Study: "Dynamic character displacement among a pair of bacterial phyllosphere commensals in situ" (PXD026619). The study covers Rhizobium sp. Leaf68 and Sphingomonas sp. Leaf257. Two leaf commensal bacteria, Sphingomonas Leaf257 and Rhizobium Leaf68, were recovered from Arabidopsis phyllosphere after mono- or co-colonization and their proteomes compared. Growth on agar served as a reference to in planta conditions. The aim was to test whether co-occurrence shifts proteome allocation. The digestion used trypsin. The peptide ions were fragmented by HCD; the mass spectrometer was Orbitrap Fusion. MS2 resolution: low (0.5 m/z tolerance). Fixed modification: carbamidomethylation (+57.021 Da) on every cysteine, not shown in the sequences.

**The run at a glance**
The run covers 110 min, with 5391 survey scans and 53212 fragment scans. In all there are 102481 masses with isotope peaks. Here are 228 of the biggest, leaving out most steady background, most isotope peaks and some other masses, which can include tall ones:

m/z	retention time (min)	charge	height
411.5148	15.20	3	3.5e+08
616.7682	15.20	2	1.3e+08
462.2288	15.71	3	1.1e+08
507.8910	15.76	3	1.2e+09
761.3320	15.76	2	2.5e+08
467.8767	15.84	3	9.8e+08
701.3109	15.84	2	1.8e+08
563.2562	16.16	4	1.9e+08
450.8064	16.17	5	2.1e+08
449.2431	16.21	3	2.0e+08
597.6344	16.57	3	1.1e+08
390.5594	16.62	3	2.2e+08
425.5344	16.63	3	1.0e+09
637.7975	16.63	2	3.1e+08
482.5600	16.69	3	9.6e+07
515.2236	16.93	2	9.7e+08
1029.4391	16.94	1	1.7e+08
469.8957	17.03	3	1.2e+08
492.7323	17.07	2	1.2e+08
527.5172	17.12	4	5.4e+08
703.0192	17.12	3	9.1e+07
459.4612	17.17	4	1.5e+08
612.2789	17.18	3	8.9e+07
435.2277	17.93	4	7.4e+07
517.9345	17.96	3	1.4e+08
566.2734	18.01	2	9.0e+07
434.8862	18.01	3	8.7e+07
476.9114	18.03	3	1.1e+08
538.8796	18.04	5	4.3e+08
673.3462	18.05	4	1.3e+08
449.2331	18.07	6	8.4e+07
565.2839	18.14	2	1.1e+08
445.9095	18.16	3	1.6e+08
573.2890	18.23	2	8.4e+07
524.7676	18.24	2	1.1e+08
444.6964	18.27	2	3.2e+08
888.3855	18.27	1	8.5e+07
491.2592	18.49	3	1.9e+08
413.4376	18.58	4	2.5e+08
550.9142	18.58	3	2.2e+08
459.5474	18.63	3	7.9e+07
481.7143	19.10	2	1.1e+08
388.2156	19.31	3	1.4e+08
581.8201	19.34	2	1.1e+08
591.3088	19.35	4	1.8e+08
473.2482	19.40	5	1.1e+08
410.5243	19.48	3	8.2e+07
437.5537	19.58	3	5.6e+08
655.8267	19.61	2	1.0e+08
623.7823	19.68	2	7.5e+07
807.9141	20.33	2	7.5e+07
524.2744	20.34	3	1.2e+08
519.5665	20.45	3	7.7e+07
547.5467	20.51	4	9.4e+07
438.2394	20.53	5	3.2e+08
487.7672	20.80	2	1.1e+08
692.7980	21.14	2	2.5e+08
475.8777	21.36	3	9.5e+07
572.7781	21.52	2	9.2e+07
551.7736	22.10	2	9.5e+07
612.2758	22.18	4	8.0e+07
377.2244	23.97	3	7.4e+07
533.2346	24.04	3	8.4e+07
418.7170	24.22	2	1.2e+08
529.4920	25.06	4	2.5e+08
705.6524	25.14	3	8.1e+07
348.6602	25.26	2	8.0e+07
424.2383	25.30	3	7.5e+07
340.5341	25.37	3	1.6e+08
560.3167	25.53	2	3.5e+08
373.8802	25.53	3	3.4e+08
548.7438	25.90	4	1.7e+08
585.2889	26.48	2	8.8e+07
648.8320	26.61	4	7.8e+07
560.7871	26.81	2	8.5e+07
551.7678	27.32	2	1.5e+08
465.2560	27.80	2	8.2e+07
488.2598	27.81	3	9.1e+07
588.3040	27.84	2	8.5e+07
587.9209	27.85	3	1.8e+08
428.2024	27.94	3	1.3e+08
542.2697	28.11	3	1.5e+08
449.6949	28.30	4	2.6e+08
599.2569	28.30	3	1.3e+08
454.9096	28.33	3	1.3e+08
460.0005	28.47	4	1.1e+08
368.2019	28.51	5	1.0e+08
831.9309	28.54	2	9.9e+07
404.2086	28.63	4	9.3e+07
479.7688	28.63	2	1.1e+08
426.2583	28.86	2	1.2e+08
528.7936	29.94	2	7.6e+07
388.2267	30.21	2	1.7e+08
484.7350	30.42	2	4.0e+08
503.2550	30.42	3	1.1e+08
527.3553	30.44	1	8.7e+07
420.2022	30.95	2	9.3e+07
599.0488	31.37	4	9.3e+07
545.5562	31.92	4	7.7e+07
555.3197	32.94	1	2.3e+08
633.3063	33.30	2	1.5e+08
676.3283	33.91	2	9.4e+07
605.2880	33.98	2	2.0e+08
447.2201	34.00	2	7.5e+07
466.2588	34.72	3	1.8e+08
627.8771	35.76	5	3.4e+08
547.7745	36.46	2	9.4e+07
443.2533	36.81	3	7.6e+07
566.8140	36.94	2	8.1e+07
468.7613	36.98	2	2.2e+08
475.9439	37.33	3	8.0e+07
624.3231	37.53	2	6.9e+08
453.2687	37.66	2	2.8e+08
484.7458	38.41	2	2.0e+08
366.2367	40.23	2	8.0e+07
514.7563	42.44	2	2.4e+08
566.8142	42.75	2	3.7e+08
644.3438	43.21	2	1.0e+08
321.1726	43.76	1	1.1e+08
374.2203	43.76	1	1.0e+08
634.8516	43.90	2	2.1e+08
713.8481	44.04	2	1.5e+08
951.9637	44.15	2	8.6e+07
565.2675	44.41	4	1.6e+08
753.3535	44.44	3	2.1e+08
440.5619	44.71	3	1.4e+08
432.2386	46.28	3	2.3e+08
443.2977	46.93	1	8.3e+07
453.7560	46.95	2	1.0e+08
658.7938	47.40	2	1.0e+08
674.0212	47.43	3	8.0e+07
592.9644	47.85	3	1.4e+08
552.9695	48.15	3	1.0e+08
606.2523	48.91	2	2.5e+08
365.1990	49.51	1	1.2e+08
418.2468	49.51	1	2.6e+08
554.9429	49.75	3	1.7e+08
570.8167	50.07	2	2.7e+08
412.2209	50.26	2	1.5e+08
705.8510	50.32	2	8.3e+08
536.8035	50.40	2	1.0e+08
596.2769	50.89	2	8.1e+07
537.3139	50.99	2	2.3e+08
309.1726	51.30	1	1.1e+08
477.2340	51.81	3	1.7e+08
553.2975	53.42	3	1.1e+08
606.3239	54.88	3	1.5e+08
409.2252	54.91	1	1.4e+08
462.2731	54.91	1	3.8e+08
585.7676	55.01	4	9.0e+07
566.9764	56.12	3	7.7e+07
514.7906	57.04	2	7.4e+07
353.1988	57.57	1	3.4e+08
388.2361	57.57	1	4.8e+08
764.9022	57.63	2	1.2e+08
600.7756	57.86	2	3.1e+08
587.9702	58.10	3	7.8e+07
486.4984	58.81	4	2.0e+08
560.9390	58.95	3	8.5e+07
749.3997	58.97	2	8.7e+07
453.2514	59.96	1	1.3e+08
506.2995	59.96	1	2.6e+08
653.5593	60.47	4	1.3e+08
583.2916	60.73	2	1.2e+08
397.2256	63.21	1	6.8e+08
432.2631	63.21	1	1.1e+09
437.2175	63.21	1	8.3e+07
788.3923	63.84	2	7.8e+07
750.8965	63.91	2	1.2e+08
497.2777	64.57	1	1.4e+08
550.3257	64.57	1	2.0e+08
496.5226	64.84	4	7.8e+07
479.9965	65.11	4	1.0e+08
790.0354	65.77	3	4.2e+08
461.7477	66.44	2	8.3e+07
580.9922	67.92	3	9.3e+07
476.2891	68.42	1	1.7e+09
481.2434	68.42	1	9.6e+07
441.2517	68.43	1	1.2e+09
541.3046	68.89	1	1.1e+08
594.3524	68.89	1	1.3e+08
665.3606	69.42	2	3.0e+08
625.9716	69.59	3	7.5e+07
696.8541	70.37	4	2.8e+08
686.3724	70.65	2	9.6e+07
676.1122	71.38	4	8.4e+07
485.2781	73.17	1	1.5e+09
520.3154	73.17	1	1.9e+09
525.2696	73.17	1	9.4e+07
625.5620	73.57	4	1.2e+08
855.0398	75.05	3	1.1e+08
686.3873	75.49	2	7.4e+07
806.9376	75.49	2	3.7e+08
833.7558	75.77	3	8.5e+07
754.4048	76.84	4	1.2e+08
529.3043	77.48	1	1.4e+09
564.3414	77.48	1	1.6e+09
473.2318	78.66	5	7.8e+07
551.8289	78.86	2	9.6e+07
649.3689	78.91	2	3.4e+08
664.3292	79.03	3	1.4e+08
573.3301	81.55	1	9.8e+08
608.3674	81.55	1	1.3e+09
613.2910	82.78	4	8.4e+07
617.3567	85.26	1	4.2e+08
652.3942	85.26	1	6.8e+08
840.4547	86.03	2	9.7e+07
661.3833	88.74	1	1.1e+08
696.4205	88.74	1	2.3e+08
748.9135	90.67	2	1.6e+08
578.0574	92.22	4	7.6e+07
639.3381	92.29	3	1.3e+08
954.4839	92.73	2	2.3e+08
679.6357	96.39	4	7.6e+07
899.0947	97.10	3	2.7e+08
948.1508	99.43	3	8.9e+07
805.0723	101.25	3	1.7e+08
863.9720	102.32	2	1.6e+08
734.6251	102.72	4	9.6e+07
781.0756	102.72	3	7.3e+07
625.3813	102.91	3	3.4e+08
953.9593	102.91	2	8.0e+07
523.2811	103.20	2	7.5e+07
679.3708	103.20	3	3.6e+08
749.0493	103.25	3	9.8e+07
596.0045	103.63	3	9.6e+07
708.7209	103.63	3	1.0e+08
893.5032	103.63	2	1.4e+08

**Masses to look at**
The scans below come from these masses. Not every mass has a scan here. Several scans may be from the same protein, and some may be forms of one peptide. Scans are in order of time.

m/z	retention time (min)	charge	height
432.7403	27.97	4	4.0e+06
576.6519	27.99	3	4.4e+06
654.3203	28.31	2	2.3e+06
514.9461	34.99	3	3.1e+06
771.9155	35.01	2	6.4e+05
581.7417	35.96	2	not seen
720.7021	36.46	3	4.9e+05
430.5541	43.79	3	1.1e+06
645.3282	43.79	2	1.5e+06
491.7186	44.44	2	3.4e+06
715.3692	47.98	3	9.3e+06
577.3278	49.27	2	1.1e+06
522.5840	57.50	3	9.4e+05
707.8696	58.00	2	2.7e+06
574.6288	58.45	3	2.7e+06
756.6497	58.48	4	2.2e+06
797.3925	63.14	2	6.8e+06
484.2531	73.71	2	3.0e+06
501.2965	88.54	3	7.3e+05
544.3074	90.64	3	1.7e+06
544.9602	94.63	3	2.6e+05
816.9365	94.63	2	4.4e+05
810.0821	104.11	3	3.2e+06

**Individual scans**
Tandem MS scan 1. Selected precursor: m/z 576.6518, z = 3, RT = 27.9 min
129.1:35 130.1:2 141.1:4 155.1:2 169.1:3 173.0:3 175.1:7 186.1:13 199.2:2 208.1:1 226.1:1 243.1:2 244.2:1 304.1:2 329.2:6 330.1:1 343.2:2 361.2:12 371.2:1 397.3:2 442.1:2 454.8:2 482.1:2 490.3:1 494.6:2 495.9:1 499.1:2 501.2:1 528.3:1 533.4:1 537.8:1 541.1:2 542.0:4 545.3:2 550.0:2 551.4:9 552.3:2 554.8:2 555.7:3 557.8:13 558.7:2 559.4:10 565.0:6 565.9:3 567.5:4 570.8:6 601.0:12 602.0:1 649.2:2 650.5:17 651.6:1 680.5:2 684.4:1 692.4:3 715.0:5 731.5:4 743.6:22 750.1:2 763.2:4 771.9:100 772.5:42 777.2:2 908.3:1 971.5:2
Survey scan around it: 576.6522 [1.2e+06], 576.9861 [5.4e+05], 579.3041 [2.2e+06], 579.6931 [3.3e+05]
Best match: GKGGEVVLTRPTGDSVR - 0.99
Fragment ions: 175.1 -> y1, 361.2 -> y3, 731.5 -> y7, 551.4 -> y10^2, 601.0 -> y11^2, 650.5 -> y12^2, 715.0 -> y13^2, 743.6 -> y14^2, 771.9 -> y15^2, 557.8 -> y16^3, 186.1 -> b2, 499.1 -> b10^2, 343.2 -> y3-18, 971.5 -> y9-17, 169.1 -> b2-17, 570.8 -> precursor-18^3

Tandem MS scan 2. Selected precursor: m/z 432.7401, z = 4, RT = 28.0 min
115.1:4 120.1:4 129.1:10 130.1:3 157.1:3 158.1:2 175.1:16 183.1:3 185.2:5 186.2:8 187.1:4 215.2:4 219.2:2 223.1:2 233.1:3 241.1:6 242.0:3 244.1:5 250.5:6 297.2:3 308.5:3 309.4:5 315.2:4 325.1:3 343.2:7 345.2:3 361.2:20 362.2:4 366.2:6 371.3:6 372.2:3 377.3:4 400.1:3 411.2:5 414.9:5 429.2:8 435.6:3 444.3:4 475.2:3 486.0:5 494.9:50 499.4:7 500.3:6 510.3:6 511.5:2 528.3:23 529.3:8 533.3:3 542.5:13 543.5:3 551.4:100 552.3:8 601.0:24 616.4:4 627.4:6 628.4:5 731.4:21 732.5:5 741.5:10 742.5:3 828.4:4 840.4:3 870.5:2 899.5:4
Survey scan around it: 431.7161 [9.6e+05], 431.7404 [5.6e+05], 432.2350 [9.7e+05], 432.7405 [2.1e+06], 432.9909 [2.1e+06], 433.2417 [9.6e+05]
Same neutral mass as scan 1, in a different charge state and at about the same time. Shared peaks include that scan's b2, b10^2, y1, y3, y7, y10^2 and y11^2.
Best match: GKGGEVVLTRPTGDSVR - 0.99
Fragment ions: 175.1 -> y1, 361.2 -> y3, 533.3 -> y5, 731.4 -> y7, 444.3 -> y8^2, 494.9 -> y9^2, 551.4 -> y10^2, 601.0 -> y11^2, 186.2 -> b2, 429.2 -> b5, 528.3 -> b6, 627.4 -> b7, 499.4 -> b10^2, 343.2 -> y3-18, 542.5 -> y10-18^2, 411.2 -> b5-18, 362.2 -> y3 M+1, 529.3 -> b6 M+1, 732.5 -> y7 M+1

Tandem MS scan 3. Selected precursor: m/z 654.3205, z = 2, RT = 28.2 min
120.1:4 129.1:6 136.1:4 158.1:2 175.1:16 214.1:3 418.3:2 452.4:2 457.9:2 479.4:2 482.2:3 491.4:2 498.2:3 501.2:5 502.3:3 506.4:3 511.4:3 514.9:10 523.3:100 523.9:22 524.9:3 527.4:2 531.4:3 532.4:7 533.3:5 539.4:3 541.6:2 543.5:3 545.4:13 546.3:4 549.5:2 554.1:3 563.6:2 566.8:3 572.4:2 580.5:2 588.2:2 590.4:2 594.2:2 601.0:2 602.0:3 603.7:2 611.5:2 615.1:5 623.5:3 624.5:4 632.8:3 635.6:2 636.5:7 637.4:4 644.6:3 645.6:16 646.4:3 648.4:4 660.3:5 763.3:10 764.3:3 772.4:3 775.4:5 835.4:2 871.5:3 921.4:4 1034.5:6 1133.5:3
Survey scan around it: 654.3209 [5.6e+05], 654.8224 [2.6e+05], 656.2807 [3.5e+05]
Best match: FDNRDDSALVR - 0.99
Fragment ions: 175.1 -> y1, 545.4 -> y5, 660.3 -> y6, 775.4 -> y7, 523.3 -> y9^2, 533.3 -> b4, 763.3 -> b6, 921.4 -> b8, 1034.5 -> b9, 1133.5 -> b10, 158.1 -> y1-17, 527.4 -> y5-18, 645.6 -> precursor-18^2, 546.3 -> y5 M+1, 764.3 -> b6 M+1

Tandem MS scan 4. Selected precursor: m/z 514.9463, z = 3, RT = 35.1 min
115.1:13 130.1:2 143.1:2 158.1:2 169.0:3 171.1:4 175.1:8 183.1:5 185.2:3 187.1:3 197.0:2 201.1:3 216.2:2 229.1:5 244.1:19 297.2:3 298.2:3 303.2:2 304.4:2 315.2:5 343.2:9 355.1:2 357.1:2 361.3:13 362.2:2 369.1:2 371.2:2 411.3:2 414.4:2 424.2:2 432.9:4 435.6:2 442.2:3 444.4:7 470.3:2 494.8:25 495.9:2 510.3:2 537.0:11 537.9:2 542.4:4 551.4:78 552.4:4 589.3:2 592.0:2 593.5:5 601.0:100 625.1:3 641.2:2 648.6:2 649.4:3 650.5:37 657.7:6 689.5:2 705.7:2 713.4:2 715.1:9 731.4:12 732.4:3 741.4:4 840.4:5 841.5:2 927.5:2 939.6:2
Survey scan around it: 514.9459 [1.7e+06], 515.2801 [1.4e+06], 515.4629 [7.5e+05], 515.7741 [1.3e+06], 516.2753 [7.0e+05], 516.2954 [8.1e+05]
Relative to scan 2, this peptide measures about 185.11 Da lighter. Recurring here: scan 2's y1, y3, y7, y8^2, y9^2, y10^2 and y11^2. Shifted by that mass: scan 2's b5 to 244.1 (b3 here), b6 to 343.2 (b4 here), b7 to 442.2 (b5 here).
Best match: GGEVVLTRPTGDSVR - 0.99
Fragment ions: 175.1 -> y1, 361.3 -> y3, 731.4 -> y7, 444.4 -> y8^2, 494.8 -> y9^2, 551.4 -> y10^2, 601.0 -> y11^2, 650.5 -> y12^2, 715.1 -> y13^2, 115.1 -> b2, 244.1 -> b3, 343.2 -> b4, 442.2 -> b5, 713.4 -> y7-18, 542.4 -> y10-18^2, 216.2 -> a3, 315.2 -> a4, 362.2 -> y3 M+1, 732.4 -> y7 M+1

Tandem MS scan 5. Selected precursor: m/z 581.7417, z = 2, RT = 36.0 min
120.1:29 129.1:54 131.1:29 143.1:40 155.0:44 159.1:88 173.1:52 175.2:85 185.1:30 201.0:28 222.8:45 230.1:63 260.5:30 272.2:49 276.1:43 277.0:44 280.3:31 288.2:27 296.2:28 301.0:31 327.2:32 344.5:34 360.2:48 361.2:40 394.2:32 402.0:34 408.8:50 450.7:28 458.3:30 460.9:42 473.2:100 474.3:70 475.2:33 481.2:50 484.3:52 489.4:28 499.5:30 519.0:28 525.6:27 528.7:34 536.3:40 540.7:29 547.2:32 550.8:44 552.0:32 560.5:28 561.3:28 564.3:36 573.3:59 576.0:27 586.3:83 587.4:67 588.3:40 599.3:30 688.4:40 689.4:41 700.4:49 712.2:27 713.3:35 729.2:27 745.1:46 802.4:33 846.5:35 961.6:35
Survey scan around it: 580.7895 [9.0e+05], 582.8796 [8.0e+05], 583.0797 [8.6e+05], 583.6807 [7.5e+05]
Best match: no peptide assigned

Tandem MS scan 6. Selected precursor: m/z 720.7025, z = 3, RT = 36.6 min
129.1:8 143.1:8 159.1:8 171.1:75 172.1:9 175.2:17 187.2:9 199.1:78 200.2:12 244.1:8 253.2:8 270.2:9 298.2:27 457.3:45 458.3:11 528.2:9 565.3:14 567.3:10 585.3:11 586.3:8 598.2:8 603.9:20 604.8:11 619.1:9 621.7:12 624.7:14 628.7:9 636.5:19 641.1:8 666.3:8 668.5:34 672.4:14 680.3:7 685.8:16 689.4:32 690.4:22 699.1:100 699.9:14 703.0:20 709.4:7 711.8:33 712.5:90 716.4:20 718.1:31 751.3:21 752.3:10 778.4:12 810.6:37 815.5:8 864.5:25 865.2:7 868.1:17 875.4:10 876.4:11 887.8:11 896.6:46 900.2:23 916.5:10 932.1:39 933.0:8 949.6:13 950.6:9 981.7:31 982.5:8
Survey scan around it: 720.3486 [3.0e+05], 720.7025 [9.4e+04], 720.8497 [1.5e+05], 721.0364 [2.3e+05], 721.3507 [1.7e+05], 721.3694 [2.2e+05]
Best match: VVVAGDGQVSM(+15.99)GQTVMKPNAR - 0.99
Fragment ions: 175.2 -> y1, 457.3 -> y4, 585.3 -> y5, 716.4 -> y6, 815.5 -> y7, 916.5 -> y8, 668.5 -> y12^2, 718.1 -> y13^2, 810.6 -> y15^2, 868.1 -> y16^2, 896.6 -> y17^2, 932.1 -> y18^2, 981.7 -> y19^2, 199.1 -> b2, 298.2 -> b3, 171.1 -> a2, 270.2 -> a3, 458.3 -> y4 M+1

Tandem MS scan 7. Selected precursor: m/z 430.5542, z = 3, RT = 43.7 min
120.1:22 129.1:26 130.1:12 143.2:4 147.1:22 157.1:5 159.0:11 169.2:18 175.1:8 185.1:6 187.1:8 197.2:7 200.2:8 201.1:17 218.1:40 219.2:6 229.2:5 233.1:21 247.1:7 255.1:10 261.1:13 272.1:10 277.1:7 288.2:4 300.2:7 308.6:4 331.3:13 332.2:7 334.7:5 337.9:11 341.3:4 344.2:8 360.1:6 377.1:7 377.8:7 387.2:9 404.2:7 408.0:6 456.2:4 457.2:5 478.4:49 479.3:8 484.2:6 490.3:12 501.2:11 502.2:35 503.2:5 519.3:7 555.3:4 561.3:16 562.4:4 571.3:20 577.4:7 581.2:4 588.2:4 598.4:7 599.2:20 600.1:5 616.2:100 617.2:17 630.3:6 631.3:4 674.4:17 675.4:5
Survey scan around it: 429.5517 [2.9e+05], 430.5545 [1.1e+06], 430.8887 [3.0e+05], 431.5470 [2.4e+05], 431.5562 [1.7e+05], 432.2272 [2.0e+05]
Best match: DRDDNPVFLAK - 0.99
Fragment ions: 147.1 -> y1, 218.1 -> y2, 331.3 -> y3, 478.4 -> y4, 577.4 -> y5, 674.4 -> y6, 337.9 -> y6^2, 272.1 -> b2, 387.2 -> b3, 502.2 -> b4, 616.2 -> b5, 308.6 -> b5^2, 129.1 -> y1-18, 200.2 -> y2-18, 201.1 -> y2-17, 255.1 -> b2-17, 120.1 -> F immonium, 479.3 -> y4 M+1, 503.2 -> b4 M+1, 617.2 -> b5 M+1, 675.4 -> y6 M+1

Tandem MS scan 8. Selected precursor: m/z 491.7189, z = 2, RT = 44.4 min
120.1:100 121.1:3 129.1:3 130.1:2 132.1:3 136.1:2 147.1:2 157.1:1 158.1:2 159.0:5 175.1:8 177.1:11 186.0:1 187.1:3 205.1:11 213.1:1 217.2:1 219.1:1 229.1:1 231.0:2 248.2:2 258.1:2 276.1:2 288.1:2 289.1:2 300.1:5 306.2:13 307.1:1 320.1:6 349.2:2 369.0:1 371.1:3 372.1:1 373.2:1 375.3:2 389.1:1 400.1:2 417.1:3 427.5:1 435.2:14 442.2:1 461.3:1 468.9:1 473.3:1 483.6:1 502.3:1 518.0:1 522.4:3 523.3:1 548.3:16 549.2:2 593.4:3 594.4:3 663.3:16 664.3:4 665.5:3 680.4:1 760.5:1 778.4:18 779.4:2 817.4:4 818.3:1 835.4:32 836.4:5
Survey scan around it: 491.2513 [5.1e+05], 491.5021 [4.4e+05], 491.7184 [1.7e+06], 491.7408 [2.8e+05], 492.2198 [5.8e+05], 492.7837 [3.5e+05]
Best match: FGDDLEMR - 0.99
Fragment ions: 175.1 -> y1, 306.2 -> y2, 663.3 -> y5, 778.4 -> y6, 835.4 -> y7, 205.1 -> b2, 320.1 -> b3, 158.1 -> y1-17, 289.1 -> y2-17, 817.4 -> y7-18, 187.1 -> b2-18, 177.1 -> a2, 435.2 -> y3 or b4, 548.3 -> y4 or b5, 664.3 -> y5 M+1, 779.4 -> y6 M+1, 836.4 -> y7 M+1

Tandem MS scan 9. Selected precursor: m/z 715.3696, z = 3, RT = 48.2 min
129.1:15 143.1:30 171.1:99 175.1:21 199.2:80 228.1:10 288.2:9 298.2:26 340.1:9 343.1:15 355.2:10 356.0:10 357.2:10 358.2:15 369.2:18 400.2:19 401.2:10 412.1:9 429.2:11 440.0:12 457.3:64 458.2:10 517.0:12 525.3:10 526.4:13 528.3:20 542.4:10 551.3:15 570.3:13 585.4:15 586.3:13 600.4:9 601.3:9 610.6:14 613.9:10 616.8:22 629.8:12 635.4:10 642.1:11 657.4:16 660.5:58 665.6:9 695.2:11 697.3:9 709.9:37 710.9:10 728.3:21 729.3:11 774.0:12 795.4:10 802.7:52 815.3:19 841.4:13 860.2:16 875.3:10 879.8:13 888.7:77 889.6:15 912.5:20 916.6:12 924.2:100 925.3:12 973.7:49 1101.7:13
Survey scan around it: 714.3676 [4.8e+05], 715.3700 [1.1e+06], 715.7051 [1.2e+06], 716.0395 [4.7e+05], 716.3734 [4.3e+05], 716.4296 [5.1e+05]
Relative to scan 6, the neutral mass is about 16.00 Da lighter. The peaks in common include that scan's b2, b3, y1, y4, y5, y7 and y8. Shifted by that mass, divided by the ion's charge: that scan's y12^2 to 660.5, y13^2 to 709.9, y15^2 to 802.7, y16^2 to 860.2, y17^2 to 888.7.
Best match: VVVAGDGQVSMGQTVMKPNAR - 0.99
Fragment ions: 175.1 -> y1, 457.3 -> y4, 585.4 -> y5, 815.3 -> y7, 916.6 -> y8, 1101.7 -> y10, 616.8 -> y11^2, 660.5 -> y12^2, 709.9 -> y13^2, 774.0 -> y14^2, 802.7 -> y15^2, 860.2 -> y16^2, 888.7 -> y17^2, 924.2 -> y18^2, 973.7 -> y19^2, 199.2 -> b2, 298.2 -> b3, 369.2 -> b4, 912.5 -> b10, 665.6 -> b14^2, 228.1 -> y2-18, 171.1 -> a2, 458.2 -> y4 M+1

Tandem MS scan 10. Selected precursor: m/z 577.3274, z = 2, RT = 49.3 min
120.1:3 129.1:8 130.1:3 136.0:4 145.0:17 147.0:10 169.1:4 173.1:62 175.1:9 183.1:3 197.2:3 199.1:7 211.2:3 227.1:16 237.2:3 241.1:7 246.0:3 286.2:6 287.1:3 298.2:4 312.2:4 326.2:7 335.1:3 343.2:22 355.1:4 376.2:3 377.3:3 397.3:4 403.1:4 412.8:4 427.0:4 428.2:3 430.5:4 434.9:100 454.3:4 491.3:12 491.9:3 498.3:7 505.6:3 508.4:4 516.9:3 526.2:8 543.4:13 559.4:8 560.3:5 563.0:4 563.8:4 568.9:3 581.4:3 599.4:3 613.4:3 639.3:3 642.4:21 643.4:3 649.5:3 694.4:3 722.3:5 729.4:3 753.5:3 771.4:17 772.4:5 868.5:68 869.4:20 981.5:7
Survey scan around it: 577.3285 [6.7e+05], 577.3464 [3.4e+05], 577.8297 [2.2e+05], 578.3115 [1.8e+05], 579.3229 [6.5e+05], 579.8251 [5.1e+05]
Best match: TALPEVAEPVK - 0.99
Fragment ions: 147.0 -> y1, 343.2 -> y3, 543.4 -> y5, 642.4 -> y6, 771.4 -> y7, 868.5 -> y8, 434.9 -> y8^2, 981.5 -> y9, 491.3 -> y9^2, 173.1 -> b2, 286.2 -> b3, 129.1 -> y1-18, 326.2 -> y3-17, 454.3 -> y4-18, 526.2 -> y5-17, 753.5 -> y7-18, 145.0 -> a2, 643.4 -> y6 M+1, 772.4 -> y7 M+1, 869.4 -> y8 M+1

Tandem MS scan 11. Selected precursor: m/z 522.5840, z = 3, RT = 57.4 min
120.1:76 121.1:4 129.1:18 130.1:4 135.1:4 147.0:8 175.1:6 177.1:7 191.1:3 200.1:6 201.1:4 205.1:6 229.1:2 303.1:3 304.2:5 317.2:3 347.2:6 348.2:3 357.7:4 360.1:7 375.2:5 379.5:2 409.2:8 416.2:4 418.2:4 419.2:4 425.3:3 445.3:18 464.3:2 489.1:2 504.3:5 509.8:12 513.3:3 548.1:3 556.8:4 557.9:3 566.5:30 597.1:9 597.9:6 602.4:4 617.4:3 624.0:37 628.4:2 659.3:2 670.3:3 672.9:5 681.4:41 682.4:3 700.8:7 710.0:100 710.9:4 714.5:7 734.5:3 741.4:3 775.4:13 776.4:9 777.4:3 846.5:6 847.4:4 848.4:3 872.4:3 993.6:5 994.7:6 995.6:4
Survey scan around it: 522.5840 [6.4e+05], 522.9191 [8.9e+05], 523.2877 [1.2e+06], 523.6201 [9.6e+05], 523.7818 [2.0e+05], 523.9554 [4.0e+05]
Best match: FGDDLEMRLEGQR - 0.99
Fragment ions: 175.1 -> y1, 303.1 -> y2, 360.1 -> y3, 489.1 -> y4, 602.4 -> y5, 445.3 -> y7^2, 509.8 -> y8^2, 566.5 -> y9^2, 624.0 -> y10^2, 681.4 -> y11^2, 710.0 -> y12^2, 205.1 -> b2, 177.1 -> a2, 120.1 -> F immonium

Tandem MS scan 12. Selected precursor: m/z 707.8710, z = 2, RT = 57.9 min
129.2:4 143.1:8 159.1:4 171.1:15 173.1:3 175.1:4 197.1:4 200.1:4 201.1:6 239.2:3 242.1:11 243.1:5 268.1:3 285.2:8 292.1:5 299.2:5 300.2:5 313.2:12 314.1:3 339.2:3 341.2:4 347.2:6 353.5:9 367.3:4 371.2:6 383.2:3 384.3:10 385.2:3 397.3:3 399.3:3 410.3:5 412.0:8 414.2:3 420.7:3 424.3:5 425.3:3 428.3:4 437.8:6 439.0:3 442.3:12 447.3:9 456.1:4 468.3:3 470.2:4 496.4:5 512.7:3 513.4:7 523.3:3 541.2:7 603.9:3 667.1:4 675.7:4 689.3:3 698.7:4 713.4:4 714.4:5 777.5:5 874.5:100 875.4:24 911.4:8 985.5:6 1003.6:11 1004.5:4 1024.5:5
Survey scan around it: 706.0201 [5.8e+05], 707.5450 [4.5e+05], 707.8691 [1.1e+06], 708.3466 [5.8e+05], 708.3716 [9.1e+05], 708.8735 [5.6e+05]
Best match: VAAGLEPAPFDTAR - 0.99
Fragment ions: 175.1 -> y1, 347.2 -> y3, 874.5 -> y8, 1003.6 -> y9, 171.1 -> b2, 242.1 -> b3, 299.2 -> b4, 412.0 -> b5, 541.2 -> b6, 689.3 -> y6-17, 985.5 -> y9-18, 523.3 -> b6-18, 143.1 -> a2, 384.3 -> a5, 513.4 -> a6, 875.4 -> y8 M+1, 1004.5 -> y9 M+1

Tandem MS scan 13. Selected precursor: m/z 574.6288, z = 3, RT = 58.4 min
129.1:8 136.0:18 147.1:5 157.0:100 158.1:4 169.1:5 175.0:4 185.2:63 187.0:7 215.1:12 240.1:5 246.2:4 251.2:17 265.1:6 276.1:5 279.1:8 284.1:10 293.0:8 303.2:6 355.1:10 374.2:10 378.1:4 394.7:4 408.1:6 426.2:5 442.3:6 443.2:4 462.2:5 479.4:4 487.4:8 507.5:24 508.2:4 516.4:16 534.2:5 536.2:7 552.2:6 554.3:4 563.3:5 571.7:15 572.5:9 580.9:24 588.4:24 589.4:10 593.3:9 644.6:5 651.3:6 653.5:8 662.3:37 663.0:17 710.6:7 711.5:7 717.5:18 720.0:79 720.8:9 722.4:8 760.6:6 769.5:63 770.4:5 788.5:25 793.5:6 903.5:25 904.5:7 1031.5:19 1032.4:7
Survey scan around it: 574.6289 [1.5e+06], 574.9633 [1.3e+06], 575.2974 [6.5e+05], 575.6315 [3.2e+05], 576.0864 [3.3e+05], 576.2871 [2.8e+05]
Best match: ALVDYEQDAETIARK - 0.99
Fragment ions: 147.1 -> y1, 303.2 -> y2, 374.2 -> y3, 487.4 -> y4, 588.4 -> y5, 717.5 -> y6, 788.5 -> y7, 394.7 -> y7^2, 903.5 -> y8, 1031.5 -> y9, 516.4 -> y9^2, 580.9 -> y10^2, 662.3 -> y11^2, 720.0 -> y12^2, 769.5 -> y13^2, 185.2 -> b2, 284.1 -> b3, 129.1 -> y1-18, 653.5 -> y11-18^2, 157.0 -> a2, 507.5 -> y9-18^2 or y13-18^3, 136.0 -> Y immonium, 589.4 -> y5 M+1, 904.5 -> y8 M+1, 1032.4 -> y9 M+1

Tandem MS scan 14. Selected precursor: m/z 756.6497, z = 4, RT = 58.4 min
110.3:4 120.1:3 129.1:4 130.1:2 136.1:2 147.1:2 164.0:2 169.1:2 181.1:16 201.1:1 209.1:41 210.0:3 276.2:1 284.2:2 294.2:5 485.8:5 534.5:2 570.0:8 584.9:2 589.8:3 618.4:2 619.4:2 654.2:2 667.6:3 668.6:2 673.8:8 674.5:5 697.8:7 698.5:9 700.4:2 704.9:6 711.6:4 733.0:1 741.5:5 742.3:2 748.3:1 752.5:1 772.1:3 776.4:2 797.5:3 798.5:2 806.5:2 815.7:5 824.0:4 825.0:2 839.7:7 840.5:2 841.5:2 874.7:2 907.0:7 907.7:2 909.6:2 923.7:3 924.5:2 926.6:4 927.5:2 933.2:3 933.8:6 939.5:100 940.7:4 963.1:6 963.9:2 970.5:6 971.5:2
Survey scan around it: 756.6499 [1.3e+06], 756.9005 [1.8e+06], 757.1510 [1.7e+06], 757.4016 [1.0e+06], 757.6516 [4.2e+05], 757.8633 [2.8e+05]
Best match: HAPPPRPQPAEPAPVSPENKEVTGFVFK - 0.99
Fragment ions: 147.1 -> y1, 294.2 -> y2, 698.5 -> y6, 797.5 -> y7, 926.6 -> y8, 839.7 -> y15^2, 923.7 -> y17^2, 939.5 -> y26^3, 209.1 -> b2, 673.8 -> b13^2, 772.1 -> b15^2, 815.7 -> b16^2, 129.1 -> y1-18, 181.1 -> a2, 120.1 -> F immonium, 927.5 -> y8 M+1

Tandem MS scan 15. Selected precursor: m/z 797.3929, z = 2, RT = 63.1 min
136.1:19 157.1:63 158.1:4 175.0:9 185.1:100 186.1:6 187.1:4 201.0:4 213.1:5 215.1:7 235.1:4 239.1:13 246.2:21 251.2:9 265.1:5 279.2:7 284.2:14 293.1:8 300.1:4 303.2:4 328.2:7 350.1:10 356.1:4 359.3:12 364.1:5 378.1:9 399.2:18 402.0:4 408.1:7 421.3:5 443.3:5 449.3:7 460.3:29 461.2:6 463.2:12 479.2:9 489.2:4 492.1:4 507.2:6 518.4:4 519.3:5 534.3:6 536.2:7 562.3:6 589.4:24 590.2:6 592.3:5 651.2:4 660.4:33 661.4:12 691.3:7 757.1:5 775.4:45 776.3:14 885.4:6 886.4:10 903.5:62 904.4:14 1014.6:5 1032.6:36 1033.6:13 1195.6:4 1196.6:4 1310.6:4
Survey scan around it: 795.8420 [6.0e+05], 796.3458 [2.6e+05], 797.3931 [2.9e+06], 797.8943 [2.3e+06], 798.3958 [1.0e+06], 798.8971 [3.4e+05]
Against scan 13, this peptide measures about 128.09 Da lighter. Shared peaks include that scan's b2 and b3. Shifted by that mass: that scan's y2 to 175.0 (y1 here), y3 to 246.2 (y2 here), y4 to 359.3 (y3 here), y5 to 460.3 (y4 here), y6 to 589.4 (y5 here).
Best match: ALVDYEQDAETIAR - 0.99
Fragment ions: 175.0 -> y1, 246.2 -> y2, 359.3 -> y3, 460.3 -> y4, 589.4 -> y5, 660.4 -> y6, 775.4 -> y7, 903.5 -> y8, 1032.6 -> y9, 1195.6 -> y10, 1310.6 -> y11, 185.1 -> b2, 284.2 -> b3, 399.2 -> b4, 562.3 -> b5, 691.3 -> b6, 885.4 -> y8-18, 886.4 -> y8-17, 1014.6 -> y9-18, 534.3 -> a5, 157.1 -> a2 or y1-18, 136.1 -> Y immonium, 461.2 -> y4 M+1, 590.2 -> y5 M+1, 661.4 -> y6 M+1, 776.3 -> y7 M+1, 904.4 -> y8 M+1, 1033.6 -> y9 M+1, 1196.6 -> y10 M+1

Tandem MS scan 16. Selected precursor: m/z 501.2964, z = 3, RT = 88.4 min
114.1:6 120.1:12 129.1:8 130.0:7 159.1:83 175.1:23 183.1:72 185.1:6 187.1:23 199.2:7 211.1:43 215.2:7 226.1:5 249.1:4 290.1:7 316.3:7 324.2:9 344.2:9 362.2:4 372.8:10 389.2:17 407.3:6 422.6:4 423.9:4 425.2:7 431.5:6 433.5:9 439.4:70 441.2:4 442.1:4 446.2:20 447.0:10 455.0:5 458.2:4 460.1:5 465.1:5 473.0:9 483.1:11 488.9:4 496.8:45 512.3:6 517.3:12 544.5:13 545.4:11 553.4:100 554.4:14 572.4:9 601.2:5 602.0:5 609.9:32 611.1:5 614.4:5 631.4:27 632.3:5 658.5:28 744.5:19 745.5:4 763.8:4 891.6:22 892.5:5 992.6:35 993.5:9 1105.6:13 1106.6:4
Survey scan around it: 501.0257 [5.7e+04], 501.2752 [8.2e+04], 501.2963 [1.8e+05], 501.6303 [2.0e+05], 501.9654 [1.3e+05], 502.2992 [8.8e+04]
Best match: SVPIITFINKVDR - 0.99
Fragment ions: 175.1 -> y1, 290.1 -> y2, 389.2 -> y3, 517.3 -> y4, 631.4 -> y5, 316.3 -> y5^2, 744.5 -> y6, 372.8 -> y6^2, 891.6 -> y7, 446.2 -> y7^2, 992.6 -> y8, 496.8 -> y8^2, 1105.6 -> y9, 553.4 -> y9^2, 609.9 -> y10^2, 658.5 -> y11^2, 439.4 -> y11^3, 187.1 -> b2, 614.4 -> y5-17, 544.5 -> y9-18^2, 159.1 -> a2, 120.1 -> F immonium, 632.3 -> y5 M+1, 745.5 -> y6 M+1, 892.5 -> y7 M+1, 993.5 -> y8 M+1, 1106.6 -> y9 M+1

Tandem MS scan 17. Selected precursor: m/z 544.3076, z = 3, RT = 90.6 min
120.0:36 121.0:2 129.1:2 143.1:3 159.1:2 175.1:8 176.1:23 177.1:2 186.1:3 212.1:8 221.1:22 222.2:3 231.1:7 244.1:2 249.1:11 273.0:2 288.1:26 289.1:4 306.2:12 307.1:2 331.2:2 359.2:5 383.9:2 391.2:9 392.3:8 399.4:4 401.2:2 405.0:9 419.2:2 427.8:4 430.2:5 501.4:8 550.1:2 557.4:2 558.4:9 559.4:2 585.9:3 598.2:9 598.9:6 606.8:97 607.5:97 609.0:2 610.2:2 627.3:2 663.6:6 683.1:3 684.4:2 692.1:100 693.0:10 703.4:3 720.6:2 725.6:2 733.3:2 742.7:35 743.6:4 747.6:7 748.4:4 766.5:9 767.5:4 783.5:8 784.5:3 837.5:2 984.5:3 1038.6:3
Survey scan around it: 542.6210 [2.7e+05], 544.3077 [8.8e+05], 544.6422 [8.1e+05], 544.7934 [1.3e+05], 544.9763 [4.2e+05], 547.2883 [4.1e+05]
Best match: FTGLPNFAPEILRR - 0.99
Fragment ions: 175.1 -> y1, 331.2 -> y2, 557.4 -> y4, 783.5 -> y6, 427.8 -> y7^2, 501.4 -> y8^2, 558.4 -> y9^2, 606.8 -> y10^2, 405.0 -> y10^3, 663.6 -> y11^2, 692.1 -> y12^2, 742.7 -> y13^2, 249.1 -> b2, 306.2 -> b3, 419.2 -> b4, 766.5 -> y6-17, 231.1 -> b2-18, 288.1 -> b3-18, 401.2 -> b4-18, 221.1 -> a2, 391.2 -> a4, 598.2 -> y10-18^2 or y10-17^2, 120.0 -> F immonium, 767.5 -> y6-17 M+1, 784.5 -> y6 M+1

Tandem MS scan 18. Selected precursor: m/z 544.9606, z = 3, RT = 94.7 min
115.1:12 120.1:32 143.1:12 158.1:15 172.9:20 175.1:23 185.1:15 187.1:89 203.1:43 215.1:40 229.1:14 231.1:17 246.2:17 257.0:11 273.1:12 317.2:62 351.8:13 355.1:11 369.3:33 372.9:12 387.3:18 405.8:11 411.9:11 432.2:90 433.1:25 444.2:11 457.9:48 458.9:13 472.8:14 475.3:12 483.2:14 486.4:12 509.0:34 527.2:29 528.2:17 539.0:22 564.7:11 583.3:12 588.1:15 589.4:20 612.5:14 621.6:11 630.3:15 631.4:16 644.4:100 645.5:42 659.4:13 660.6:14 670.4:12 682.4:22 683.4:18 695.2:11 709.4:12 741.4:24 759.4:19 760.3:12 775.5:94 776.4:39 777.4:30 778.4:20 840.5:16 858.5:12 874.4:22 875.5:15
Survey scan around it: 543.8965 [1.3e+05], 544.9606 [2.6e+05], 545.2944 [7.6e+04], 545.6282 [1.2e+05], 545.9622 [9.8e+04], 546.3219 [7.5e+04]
Best match: TLTAVDSAVMVIDAAR - 0.99
Fragment ions: 175.1 -> y1, 246.2 -> y2, 317.2 -> y3, 432.2 -> y4, 644.4 -> y6, 775.5 -> y7, 874.4 -> y8, 215.1 -> b2, 387.3 -> b4, 759.4 -> b8, 858.5 -> b9, 158.1 -> y1-17, 229.1 -> y2-17, 369.3 -> b4-18, 583.3 -> b6-18, 741.4 -> b8-18, 187.1 -> a2, 486.4 -> b10-18^2 or b5, 539.0 -> precursor-18^3, 433.1 -> y4 M+1, 645.5 -> y6 M+1, 760.3 -> b8 M+1, 776.4 -> y7 M+1, 875.5 -> y8 M+1

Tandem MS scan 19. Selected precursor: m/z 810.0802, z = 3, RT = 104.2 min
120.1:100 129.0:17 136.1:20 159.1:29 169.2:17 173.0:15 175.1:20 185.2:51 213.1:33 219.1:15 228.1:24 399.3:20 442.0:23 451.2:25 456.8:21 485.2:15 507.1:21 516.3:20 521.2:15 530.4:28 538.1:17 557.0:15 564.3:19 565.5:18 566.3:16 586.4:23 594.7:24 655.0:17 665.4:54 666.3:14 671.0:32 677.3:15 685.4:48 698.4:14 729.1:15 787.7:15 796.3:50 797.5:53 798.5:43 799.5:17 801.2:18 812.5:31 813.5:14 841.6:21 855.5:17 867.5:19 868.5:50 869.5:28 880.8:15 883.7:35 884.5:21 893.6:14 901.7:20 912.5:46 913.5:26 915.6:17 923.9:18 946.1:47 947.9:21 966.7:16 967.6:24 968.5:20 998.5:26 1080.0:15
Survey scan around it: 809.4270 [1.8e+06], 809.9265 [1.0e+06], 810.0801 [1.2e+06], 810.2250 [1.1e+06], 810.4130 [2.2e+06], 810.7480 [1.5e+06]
Best match: RLGDGSVIGGFAGATADAFTLFER - 0.99
Fragment ions: 175.1 -> y1, 451.2 -> y3, 564.3 -> y4, 665.4 -> y5, 812.5 -> y6, 883.7 -> y7, 998.5 -> y8, 787.7 -> y15^2, 1080.0 -> y22^2, 586.4 -> b6, 855.5 -> b9, 912.5 -> b10, 456.8 -> b10^2, 530.4 -> b11^2, 557.0 -> b12-18^2, 129.0 -> a1, 685.4 -> y13^2 or b7, 120.1 -> F immonium, 666.3 -> y5 M+1, 813.5 -> y6 M+1, 913.5 -> b10 M+1

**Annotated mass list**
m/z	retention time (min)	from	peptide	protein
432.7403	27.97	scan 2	GKGGEVVLTRPTGDSVR	MliC family protein (A0ABU5LQ53)
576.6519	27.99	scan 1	GKGGEVVLTRPTGDSVR	MliC family protein (A0ABU5LQ53)
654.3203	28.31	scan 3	FDNRDDSALVR	MliC family protein (A0ABU5LQ53)
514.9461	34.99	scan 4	GGEVVLTRPTGDSVR	MliC family protein (A0ABU5LQ53)
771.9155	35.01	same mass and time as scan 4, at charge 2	GGEVVLTRPTGDSVR	MliC family protein (A0ABU5LQ53)
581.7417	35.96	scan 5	unknown	-
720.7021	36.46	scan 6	VVVAGDGQVSM(+15.99)GQTVMKPNAR	hslV
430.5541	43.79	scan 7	DRDDNPVFLAK	prfC
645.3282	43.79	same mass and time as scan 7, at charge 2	DRDDNPVFLAK	prfC
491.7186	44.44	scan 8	FGDDLEMR	MliC family protein (A0ABU5LQ53)
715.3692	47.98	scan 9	VVVAGDGQVSMGQTVMKPNAR	hslV
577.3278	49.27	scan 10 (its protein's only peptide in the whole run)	TALPEVAEPVK	Ribosomal RNA small subunit methyltransferase E (A0A7Y7QT90) (rests on one peptide)
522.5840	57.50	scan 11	FGDDLEMRLEGQR	MliC family protein (A0ABU5LQ53)
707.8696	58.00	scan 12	VAAGLEPAPFDTAR	prfC
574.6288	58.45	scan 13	ALVDYEQDAETIARK	hslV
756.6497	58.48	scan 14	HAPPPRPQPAEPAPVSPENKEVTGFVFK	a variant or close relative of prfC
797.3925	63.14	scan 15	ALVDYEQDAETIAR	hslV
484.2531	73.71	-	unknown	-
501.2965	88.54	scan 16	SVPIITFINKVDR	prfC
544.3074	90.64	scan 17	FTGLPNFAPEILRR	prfC
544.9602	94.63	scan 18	TLTAVDSAVMVIDAAR	prfC
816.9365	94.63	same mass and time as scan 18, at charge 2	TLTAVDSAVMVIDAAR	prfC
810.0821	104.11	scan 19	RLGDGSVIGGFAGATADAFTLFER	hslV

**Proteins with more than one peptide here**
- Scans 1, 2, 3, 4, 8 and 11: 5 peptides of MliC family protein (N4G62_08550, A0ABU5LQ53, Sphingomonas sanguinis). These scans cover residues 52-75 and 91-107 of its 112 residues.
- Scans 6, 9, 13, 15 and 19: 4 peptides of ATP-dependent protease subunit HslV (hslV, A0A147IW78, Sphingomonas sanguinis). These scans cover residues 18-38, 42-65 and 141-155 of its 180 residues.
- Scans 7, 12, 14, 16, 17 and 18: 6 peptides of Peptide chain release factor 3 (prfC, A0ABU5LRL3, Sphingomonas sanguinis) or of its close relatives.